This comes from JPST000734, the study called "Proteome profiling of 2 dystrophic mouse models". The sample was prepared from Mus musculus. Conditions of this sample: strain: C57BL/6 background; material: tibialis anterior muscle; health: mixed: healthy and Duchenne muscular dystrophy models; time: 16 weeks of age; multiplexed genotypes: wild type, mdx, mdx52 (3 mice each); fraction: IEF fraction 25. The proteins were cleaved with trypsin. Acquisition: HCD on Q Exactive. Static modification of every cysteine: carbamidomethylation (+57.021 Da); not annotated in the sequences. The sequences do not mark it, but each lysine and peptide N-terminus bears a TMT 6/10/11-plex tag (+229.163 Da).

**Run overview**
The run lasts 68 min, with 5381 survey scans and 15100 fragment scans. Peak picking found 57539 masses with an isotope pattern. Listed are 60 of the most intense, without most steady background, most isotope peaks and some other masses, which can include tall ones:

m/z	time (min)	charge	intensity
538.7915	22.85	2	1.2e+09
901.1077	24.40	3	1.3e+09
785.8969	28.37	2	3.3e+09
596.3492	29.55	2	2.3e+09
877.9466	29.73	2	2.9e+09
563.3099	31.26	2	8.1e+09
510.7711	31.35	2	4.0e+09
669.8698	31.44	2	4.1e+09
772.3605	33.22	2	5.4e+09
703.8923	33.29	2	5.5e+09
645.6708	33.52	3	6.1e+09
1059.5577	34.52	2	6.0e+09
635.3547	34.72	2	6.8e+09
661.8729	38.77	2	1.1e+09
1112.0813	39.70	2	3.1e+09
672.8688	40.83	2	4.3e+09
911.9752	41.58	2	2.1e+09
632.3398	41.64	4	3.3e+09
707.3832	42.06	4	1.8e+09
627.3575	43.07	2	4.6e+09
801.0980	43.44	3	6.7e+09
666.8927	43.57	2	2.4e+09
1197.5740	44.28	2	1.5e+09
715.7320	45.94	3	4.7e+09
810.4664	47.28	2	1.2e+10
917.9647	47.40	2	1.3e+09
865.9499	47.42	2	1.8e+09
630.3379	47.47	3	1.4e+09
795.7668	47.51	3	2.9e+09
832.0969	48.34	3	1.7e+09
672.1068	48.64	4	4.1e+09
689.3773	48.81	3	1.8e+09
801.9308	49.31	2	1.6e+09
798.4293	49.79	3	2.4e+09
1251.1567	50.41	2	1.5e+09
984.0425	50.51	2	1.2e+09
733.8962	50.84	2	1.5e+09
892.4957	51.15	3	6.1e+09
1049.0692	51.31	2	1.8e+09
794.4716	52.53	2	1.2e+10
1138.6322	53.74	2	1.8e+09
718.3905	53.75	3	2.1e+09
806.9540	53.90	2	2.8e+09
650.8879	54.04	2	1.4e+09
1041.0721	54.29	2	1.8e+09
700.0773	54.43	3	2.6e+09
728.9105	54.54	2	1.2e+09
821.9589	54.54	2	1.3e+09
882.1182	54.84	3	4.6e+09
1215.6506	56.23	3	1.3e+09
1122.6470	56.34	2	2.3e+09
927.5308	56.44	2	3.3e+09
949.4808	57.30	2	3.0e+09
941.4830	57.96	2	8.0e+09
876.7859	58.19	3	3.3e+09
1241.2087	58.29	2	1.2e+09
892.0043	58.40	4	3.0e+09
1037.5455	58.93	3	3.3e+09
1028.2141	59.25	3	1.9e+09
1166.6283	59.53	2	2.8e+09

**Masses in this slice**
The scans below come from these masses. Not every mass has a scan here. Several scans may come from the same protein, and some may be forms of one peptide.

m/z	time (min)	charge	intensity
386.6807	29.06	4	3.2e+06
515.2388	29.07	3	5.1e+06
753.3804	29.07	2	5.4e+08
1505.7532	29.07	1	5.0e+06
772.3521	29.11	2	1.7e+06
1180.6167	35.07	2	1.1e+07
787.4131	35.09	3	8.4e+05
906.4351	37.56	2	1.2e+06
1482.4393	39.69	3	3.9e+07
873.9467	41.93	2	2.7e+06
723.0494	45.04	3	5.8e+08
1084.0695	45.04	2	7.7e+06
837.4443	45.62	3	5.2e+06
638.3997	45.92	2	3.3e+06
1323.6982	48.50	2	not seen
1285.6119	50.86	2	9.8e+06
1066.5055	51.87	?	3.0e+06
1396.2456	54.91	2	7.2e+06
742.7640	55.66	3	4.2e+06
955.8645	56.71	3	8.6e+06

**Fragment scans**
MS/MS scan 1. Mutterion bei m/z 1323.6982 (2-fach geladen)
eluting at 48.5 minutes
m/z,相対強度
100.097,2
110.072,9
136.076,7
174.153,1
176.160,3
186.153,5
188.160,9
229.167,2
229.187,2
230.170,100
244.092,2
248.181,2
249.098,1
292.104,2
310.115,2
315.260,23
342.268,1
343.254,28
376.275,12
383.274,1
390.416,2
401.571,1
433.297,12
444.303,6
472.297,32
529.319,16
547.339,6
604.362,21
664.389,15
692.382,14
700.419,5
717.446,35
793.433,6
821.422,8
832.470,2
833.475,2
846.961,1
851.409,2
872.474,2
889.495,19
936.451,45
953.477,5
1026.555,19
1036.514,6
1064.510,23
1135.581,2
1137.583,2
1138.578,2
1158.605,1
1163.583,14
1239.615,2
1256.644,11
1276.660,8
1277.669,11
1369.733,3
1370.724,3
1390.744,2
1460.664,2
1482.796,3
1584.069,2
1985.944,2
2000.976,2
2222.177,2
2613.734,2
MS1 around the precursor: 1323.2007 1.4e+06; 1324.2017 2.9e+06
Best candidate: IEGYEDQVLITEHGDLGNGK isolated at M+1
Certainty: firm, 99%
Close rivals: none
Source protein: F-actin-capping protein subunit alpha-2 (Capza2, P47754)
Annotation:
110.072 Imm-H
136.076 Imm-Y
230.170 whole tag
244.092 internal DQ
310.115 internal HGD
315.260 a1
343.254 b1
376.275 y1
433.297 y2
444.303 a2
472.297 b2
529.319 b3
547.339 y3
604.362 y4
664.389 a4
692.382 b4
700.419 y5-NH3
717.446 y5
793.433 a5
821.422 b5
832.470 y6
833.475 y6 isotope
846.961 y14-NH3++
872.474 y7-NH3
889.495 y7
936.451 b6
1026.555 y8
1036.514 a7
1064.510 b7
1135.581 a8
1137.583 y9-H2O
1138.578 y9-NH3
1163.583 b8
1239.615 y10-NH3
1256.644 y10
1276.660 b9
1277.669 b9 isotope
1369.733 y11

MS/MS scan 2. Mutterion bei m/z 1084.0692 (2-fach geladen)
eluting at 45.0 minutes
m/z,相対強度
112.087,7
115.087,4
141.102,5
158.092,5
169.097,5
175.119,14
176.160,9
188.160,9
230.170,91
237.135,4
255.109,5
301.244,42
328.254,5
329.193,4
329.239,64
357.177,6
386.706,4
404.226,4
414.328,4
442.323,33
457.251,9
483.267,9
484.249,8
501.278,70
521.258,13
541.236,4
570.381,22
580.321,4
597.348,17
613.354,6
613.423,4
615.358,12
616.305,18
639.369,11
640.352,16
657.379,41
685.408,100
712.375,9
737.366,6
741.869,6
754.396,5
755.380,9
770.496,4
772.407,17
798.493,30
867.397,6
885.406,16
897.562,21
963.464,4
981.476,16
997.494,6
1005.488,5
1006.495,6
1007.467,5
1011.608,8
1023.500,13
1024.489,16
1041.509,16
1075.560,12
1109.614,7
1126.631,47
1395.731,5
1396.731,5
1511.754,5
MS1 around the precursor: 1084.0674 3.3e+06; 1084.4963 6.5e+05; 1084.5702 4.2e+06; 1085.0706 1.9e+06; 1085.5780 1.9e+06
Best candidate: VLQDLVNDGPDDRPAGTR
Certainty: firm, 99%
Close rivals: none
Source protein: PDZ and LIM domain protein 3 (Pdlim3, A0A1B0GSX6)
Annotation:
112.087 Imm-R-NH3
141.102 internal PA-CO
158.092 y1-NH3
169.097 internal PA
175.119 y1
230.170 whole tag
301.244 a1
329.239 b1
357.177 internal LQD
404.226 y4
414.328 a2
442.323 b2
483.267 y5-H2O
484.249 y5-NH3
501.278 y5
521.258 y10++
570.381 b3
639.369 y6-H2O
640.352 y6-NH3
657.379 y6
685.408 b4
741.869 y14++
754.396 y7-H2O
755.380 y7-NH3
770.496 a5
772.407 y7
798.493 b5
897.562 b6
1011.608 b7
1023.500 y10-H2O
1024.489 y10-NH3
1041.509 y10
1075.560 parent-NH3++
1109.614 b8-NH3
1126.631 b8
1395.731 b11
1396.731 b11 isotope

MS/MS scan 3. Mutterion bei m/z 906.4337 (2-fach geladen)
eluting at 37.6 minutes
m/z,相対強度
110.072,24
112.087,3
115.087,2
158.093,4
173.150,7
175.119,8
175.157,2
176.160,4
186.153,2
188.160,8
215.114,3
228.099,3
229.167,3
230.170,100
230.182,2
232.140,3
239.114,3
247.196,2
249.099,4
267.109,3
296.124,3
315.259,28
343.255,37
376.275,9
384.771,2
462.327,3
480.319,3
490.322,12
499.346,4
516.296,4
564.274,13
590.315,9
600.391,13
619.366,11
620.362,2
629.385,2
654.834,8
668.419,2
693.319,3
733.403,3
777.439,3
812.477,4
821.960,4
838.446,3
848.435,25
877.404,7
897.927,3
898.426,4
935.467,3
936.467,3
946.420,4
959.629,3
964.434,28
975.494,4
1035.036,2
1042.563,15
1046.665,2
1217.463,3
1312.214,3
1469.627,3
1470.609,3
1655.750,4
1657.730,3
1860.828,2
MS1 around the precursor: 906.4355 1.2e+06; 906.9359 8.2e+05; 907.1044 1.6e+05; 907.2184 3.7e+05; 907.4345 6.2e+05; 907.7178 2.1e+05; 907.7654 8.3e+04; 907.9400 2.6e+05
Best candidate: LFENDSPSEGSTSGR
Certainty: firm, 99%
Close rivals: none
Source protein: Retinoblastoma-like protein 2 (Rbl2, Q64700)
Annotation:
112.087 Imm-R-NH3
158.093 y1-NH3
175.119 y1
215.114 y2-NH3
230.170 whole tag
232.140 y2
315.259 a1
343.255 b1
462.327 a2
490.322 b2
564.274 y6
619.366 b3
693.319 y7
733.403 b4
848.435 b5
877.404 y9
897.927 parent-NH3++
898.426 parent-NH3++ isotope
935.467 b6
936.467 b6 isotope
946.420 y10-H2O
964.434 y10
1469.627 y14

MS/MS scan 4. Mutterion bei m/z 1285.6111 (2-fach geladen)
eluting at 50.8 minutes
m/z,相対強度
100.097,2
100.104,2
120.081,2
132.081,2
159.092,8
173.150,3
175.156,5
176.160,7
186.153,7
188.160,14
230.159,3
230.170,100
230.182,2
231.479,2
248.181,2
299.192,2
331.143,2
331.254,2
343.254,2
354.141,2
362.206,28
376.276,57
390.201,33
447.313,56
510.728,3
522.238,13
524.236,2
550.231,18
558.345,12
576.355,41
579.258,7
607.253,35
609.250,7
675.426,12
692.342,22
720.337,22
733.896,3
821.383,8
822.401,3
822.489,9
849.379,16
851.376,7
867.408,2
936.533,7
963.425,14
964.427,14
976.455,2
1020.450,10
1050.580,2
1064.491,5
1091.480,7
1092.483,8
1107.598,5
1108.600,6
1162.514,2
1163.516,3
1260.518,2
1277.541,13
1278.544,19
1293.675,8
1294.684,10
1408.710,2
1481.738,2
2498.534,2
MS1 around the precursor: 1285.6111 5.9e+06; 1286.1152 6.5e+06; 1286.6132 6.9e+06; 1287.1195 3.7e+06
Best candidate: CCGLENGAADWGNNFVEAK
Certainty: firm, 99%
Close rivals: none
Source protein: Tetraspanin-8 (Tspan8, Q8R3G9)
Annotation:
120.081 Imm-F
159.092 Imm-W
230.170 whole tag
331.143 internal CGL
362.206 a1
376.276 y1
390.201 b1
447.313 y2
522.238 a2
550.231 b2
558.345 y3-H2O
576.355 y3
579.258 a3
607.253 b3
675.426 y4
692.342 a4
720.337 b4
821.383 a5
822.489 y5
849.379 b5
936.533 y6
963.425 b6
964.427 b6 isotope
1020.450 b7
1050.580 y7
1091.480 b8
1092.483 b8 isotope
1107.598 y8
1108.600 y8 isotope
1162.514 b9
1163.516 b9 isotope
1260.518 b10-NH3
1277.541 b10
1278.544 b10 isotope
1293.675 y9
1294.684 y9 isotope
1408.710 y10

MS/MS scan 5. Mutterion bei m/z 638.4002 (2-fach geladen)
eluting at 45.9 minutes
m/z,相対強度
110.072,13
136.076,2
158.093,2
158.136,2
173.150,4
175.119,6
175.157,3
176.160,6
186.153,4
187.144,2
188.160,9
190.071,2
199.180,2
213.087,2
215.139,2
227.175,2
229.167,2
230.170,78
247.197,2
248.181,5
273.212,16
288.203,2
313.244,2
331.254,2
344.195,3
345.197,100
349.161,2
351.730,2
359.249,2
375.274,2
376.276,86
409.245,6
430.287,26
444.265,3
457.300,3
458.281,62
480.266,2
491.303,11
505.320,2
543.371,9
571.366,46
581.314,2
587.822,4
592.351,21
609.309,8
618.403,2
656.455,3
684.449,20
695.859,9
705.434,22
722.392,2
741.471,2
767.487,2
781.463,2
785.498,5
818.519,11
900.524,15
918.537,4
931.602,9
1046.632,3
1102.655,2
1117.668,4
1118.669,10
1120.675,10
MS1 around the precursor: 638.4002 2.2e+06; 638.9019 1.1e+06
Best candidate: DIILTDK
Certainty: firm, 99%
Close rivals: none
Source protein: Dihydroxyacetone phosphate acyltransferase (Gnpat, P98192)
Annotation:
187.144 internal LT-CO
199.180 internal II-CO
215.139 internal LT
227.175 internal II
230.170 whole tag
345.197 b1
359.249 y1-NH3
376.276 y1
430.287 a2
457.300 y6-H2O++
458.281 b2
491.303 y2
543.371 a3
571.366 b3
592.351 y3
656.455 a4
684.449 b4
705.434 y4
767.487 b5-H2O
785.498 b5
818.519 y5
900.524 b6
931.602 y6

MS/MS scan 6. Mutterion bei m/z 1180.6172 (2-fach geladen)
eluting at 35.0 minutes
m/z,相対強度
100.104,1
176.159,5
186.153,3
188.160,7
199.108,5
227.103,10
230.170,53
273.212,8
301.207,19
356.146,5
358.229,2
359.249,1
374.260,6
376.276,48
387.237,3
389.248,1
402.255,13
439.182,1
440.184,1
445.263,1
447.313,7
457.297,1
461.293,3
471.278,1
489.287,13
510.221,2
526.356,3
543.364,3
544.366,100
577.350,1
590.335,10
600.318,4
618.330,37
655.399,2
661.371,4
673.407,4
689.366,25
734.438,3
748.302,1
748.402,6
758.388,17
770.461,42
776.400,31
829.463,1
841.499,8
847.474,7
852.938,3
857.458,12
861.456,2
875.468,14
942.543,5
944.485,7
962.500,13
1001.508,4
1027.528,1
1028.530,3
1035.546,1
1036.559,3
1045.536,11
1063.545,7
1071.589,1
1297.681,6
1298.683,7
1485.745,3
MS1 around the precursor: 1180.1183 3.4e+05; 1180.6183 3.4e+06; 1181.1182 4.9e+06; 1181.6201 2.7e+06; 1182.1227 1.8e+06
Best candidate: ATSEASVSTPEETAPEPAK
Certainty: firm, 99%
Close rivals: none
Source protein: Myosin-binding protein H (Mybph, P70402)
Annotation:
199.108 internal TP
227.103 internal PE
230.170 whole tag
273.212 a1
301.207 b1
356.146 internal PEE
359.249 y1-NH3
374.260 a2
376.276 y1
402.255 b2
447.313 y2
461.293 a3
471.278 b3-H2O
489.287 b3
526.356 y3-H2O
544.366 y3
590.335 a4
600.318 b4-H2O
618.330 b4
655.399 y4-H2O
661.371 a5
673.407 y4
689.366 b5
748.402 a6
758.388 b6-H2O
770.461 y5
776.400 b6
841.499 y6
847.474 a7
857.458 b7-H2O
875.468 b7
942.543 y7
944.485 b8-H2O
962.500 b8
1035.546 a9
1045.536 b9-H2O
1063.545 b9
1071.589 y8
1297.681 y10
1298.683 y10 isotope

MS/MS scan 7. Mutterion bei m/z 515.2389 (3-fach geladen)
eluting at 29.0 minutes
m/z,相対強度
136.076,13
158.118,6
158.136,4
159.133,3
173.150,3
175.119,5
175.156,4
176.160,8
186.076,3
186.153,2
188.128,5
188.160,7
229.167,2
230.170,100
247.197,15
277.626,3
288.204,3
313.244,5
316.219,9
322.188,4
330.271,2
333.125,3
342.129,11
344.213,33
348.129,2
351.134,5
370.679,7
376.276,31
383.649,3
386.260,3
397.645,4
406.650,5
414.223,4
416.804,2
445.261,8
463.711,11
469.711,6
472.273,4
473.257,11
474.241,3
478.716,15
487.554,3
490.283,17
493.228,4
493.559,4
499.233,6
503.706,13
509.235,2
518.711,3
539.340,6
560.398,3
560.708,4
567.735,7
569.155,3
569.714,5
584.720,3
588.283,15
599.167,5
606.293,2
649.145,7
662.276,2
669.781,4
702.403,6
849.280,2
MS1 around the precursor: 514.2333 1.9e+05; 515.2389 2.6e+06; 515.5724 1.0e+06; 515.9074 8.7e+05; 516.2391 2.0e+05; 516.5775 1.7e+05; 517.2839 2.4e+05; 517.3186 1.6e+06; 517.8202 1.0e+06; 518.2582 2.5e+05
Best candidate: NEDSEYYK + a calcium ion in place of two protons (+37.947 Da) (site open)
Certainty: good, 90%
Close rivals: none
Source protein: Calsequestrin-2 (Casq2, O09161)
Annotation:
136.076 Imm-Y
230.170 whole tag
316.219 a1
344.213 b1
376.276 y1
445.261 a2
469.711 y5-H2O++
473.257 b2
478.716 y5++
509.235 parent-H2O+++
539.340 y2
588.283 b3
702.403 y3

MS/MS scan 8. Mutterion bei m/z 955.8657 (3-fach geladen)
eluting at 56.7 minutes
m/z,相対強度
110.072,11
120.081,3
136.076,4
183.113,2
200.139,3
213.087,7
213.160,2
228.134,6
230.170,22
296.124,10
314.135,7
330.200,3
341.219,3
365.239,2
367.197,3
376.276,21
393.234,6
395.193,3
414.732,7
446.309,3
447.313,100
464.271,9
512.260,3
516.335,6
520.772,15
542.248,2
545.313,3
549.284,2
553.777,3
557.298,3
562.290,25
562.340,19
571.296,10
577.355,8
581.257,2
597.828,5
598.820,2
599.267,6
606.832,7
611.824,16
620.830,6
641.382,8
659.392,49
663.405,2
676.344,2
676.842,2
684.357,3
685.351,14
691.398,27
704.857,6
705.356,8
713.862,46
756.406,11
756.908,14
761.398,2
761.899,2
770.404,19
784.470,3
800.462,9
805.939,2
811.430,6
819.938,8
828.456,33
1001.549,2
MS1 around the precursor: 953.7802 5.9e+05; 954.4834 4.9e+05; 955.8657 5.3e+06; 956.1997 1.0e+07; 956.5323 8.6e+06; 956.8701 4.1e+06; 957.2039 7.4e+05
Best candidate: YALNHPDTVEGLVLINIDPN[Deamidated]AK
Certainty: firm, 99%
Close rivals: none
Source protein: Protein NDRG2 (Ndrg2, Q9QYG0)
Annotation:
110.072 Imm-H
136.076 Imm-Y
200.139 internal LN-CO
213.087 internal PD
213.160 internal LV
228.134 internal LN
230.170 whole tag
296.124 internal PDT-H2O
314.135 internal PDT
330.200 y4++
341.219 internal LIN
365.239 a1
376.276 y1
393.234 b1
414.732 b5++
447.313 y2
464.271 b2
512.260 b7-NH3++
520.772 b7++
542.248 internal PDTVE
545.313 y3-NH3
562.290 b8-H2O++
562.340 y3
571.296 b8++
577.355 b3
599.267 internal PDTVEG
611.824 b9-H2O++
620.830 b9++
641.382 y4-H2O
659.392 y4
663.405 a4
676.344 b10-H2O++
676.842 b10-NH3++
685.351 b10++
691.398 b4
704.857 b11-H2O++
705.356 b11-H2O++ isotope
713.862 b11++
756.406 y5-H2O
761.398 b12-H2O++
761.899 b12-H2O++ isotope
770.404 b12++
800.462 a5
811.430 b5-NH3
819.938 b13++
828.456 b5
1001.549 y7

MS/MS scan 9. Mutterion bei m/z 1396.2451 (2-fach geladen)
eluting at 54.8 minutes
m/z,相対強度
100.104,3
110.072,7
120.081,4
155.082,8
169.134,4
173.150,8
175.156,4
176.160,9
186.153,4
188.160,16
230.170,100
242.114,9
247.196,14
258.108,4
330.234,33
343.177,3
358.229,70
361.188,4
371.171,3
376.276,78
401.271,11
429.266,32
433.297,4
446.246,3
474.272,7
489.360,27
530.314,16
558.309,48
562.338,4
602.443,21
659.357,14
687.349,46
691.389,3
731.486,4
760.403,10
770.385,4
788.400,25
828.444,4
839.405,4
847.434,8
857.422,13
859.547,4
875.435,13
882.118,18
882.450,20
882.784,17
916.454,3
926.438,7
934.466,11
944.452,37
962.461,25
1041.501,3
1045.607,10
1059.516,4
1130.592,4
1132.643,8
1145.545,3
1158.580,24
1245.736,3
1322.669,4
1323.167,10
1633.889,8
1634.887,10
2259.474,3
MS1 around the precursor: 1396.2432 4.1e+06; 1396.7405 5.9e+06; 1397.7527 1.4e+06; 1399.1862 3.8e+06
Best candidate: QAEETSSPVPGSFLSGEQELIK
Certainty: firm, 99%
Close rivals: none
Source protein: Cardiomyopathy-associated protein 5 (Cmya5, Q70KF4)
Annotation:
120.081 Imm-F
155.082 internal PG
230.170 whole tag
242.114 internal PGS
258.108 internal EQ
330.234 a1
358.229 b1
376.276 y1
401.271 a2
429.266 b2
489.360 y2
530.314 a3
558.309 b3
602.443 y3
659.357 a4
687.349 b4
731.486 y4
760.403 a5
770.385 b5-H2O
788.400 b5
847.434 a6
857.422 b6-H2O
859.547 y5
875.435 b6
934.466 a7
944.452 b7-H2O
962.461 b7
1041.501 b8-H2O
1045.607 y7
1059.516 b8
1130.592 a9
1132.643 y8
1158.580 b9
1245.736 y9
1633.889 y13
1634.887 y13 isotope

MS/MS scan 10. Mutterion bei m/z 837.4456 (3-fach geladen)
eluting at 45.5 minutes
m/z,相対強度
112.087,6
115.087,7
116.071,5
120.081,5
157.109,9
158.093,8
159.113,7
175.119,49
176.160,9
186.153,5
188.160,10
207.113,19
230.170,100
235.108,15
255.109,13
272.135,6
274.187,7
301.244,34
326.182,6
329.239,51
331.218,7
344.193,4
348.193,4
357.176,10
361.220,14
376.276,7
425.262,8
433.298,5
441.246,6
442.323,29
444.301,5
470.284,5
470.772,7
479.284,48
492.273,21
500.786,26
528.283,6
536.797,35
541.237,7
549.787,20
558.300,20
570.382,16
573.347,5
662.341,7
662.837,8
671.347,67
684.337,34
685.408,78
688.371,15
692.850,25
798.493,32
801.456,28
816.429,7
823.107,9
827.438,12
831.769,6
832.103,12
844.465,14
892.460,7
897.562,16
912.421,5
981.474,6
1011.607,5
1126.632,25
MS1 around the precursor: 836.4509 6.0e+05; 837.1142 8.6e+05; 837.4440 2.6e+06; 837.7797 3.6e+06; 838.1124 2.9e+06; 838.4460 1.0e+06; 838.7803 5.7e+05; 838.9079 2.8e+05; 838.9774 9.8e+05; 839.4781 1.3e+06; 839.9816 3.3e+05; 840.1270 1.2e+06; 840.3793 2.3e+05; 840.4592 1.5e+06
Relative to scan 2, the neutral mass is about 343.19 Da heavier. The peaks in common include scan 2's b2, b3, b4, b5, b6, b7, b8 and y1. Shifted by that mass, divided by the ion's charge: scan 2's y5 to 844.465 (y8 here), y10++ to 692.850 (y13++ here).
Best candidate: VLQDLVNDGPDDRPAGTR[Deamidated]SVR
Certainty: tentative, 60%
Close rivals: none
Source protein: PDZ and LIM domain protein 3 (Pdlim3, A0A1B0GSX6), if the peptide is right
Annotation:
112.087 Imm-R-NH3
157.109 y1-H2O
158.093 y1-NH3
175.119 y1
230.170 whole tag
272.135 internal DR
274.187 y2
301.244 a1
329.239 b1
344.193 y3-NH3
357.176 internal LQD
361.220 y3
442.323 b2
492.273 y9-NH3++
500.786 y9++
549.787 y10-NH3++
558.300 y10++
570.382 b3
684.337 y13-NH3++
685.408 b4
692.850 y13++
798.493 b5
827.438 y8-NH3
831.769 parent-NH3+++
832.103 parent-NH3+++ isotope
844.465 y8
897.562 b6
1011.607 b7
1126.632 b8

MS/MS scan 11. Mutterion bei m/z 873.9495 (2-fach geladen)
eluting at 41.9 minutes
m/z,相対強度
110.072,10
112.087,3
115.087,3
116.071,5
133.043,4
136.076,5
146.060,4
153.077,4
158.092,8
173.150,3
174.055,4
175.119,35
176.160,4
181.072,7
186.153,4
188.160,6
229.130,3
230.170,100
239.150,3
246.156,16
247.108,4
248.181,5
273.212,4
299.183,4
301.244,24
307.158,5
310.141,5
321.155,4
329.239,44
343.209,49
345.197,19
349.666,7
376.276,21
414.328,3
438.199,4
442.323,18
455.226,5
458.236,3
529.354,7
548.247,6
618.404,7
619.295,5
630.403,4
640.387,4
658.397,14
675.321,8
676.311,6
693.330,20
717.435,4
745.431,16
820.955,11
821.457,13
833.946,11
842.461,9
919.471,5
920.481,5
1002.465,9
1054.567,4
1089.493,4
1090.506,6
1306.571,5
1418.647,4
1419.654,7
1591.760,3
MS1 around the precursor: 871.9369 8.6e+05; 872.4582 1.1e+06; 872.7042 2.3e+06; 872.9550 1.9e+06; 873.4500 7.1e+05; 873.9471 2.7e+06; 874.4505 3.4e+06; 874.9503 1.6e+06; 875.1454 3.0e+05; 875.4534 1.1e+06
Best candidate: VISESPPDQW[Trp->Kynurenin]EAR
Certainty: good, 90%
Close rivals: none
Source protein: Stalled ribosome sensor GCN1 (Gcn1, E9PVA8)
Annotation:
112.087 Imm-R-NH3
158.092 y1-NH3
175.119 y1
229.130 y2-NH3
230.170 whole tag
246.156 y2
301.244 a1
310.141 internal PPD
329.239 b1
414.328 a2
438.199 internal PPDQ
442.323 b2
529.354 b3
548.247 y4-NH3
630.403 a4
640.387 b4-H2O
658.397 b4
675.321 y5-H2O
676.311 y5-NH3
693.330 y5
717.435 a5
745.431 b5
1002.465 y8
1054.567 b8
1089.493 y9
1418.647 y12

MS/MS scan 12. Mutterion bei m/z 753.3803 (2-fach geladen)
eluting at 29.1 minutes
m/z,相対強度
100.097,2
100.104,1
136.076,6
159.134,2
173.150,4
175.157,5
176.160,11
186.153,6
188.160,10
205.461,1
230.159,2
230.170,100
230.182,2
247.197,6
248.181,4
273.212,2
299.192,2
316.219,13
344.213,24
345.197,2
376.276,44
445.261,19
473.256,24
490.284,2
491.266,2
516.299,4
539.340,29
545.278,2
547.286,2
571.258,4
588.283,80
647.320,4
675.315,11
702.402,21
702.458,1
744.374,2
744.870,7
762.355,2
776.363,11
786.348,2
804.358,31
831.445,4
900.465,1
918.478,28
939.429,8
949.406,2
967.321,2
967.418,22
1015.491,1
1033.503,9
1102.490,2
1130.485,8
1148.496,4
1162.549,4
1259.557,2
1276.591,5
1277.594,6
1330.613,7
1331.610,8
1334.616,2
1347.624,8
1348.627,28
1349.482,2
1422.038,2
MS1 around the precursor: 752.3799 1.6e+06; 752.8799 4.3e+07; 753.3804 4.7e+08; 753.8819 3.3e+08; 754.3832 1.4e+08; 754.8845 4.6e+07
Against scan 7, this peptide measures about 37.95 Da lighter. Shared peaks include scan 7's b1, b2, b3, y1, y2 and y3.
Best candidate: NEDSEYYK
Certainty: firm, 99%
Close rivals: none
Source protein: Calsequestrin-2 (Casq2, O09161)
Annotation:
136.076 Imm-Y
230.170 whole tag
316.219 a1
344.213 b1
376.276 y1
445.261 a2
473.256 b2
539.340 y2
571.258 b3-NH3
588.283 b3
647.320 a4
675.315 b4
702.402 y3
744.374 parent-H2O++
744.870 parent-NH3++
776.363 a5
786.348 b5-H2O
804.358 b5
831.445 y4
900.465 y5-H2O
918.478 y5
939.429 a6
949.406 b6-H2O
967.418 b6
1015.491 y6-H2O
1033.503 y6
1102.490 a7
1130.485 b7
1162.549 y7

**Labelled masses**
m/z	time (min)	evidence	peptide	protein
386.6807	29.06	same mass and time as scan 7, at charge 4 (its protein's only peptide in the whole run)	NEDSEYYK + a calcium ion in place of two protons (+37.947 Da) (site open)	Casq2 (rests on one peptide)
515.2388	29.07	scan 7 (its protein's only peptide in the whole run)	NEDSEYYK, carrying a calcium ion in place of two protons (+37.947 Da) at an undetermined site	Casq2 (rests on one peptide)
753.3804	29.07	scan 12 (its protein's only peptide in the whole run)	NEDSEYYK	Casq2 (rests on one peptide)
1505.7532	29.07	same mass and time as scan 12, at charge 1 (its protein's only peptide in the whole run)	NEDSEYYK	Casq2 (rests on one peptide)
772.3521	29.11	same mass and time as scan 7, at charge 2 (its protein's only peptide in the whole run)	NEDSEYYK + a calcium ion in place of two protons (+37.947 Da) (site open)	Casq2 (rests on one peptide)
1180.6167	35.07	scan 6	ATSEASVSTPEETAPEPAK	Mybph
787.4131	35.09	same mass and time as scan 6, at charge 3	ATSEASVSTPEETAPEPAK	Mybph
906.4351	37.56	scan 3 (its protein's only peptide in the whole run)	LFENDSPSEGSTSGR	Rbl2 (rests on one peptide)
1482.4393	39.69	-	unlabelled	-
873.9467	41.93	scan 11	VISESPPDQW[Trp->Kynurenin]EAR	Gcn1
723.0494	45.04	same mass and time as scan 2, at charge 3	VLQDLVNDGPDDRPAGTR	Pdlim3
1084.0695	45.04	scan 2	VLQDLVNDGPDDRPAGTR	Pdlim3
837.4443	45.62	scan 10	VLQDLVNDGPDDRPAGTR[Deamidated]SVR (uncertain)	Pdlim3, if the peptide is right
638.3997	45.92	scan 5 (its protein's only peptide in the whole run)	DIILTDK	Gnpat (rests on one peptide)
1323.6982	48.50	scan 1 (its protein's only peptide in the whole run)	IEGYEDQVLITEHGDLGNGK isolated at M+1	Capza2 (rests on one peptide)
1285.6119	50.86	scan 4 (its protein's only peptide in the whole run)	CCGLENGAADWGNNFVEAK	Tspan8 (rests on one peptide)
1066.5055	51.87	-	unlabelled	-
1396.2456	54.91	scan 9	QAEETSSPVPGSFLSGEQELIK	Cmya5
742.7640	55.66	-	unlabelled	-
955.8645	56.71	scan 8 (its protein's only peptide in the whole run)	YALNHPDTVEGLVLINIDPN[Deamidated]AK	Ndrg2 (rests on one peptide)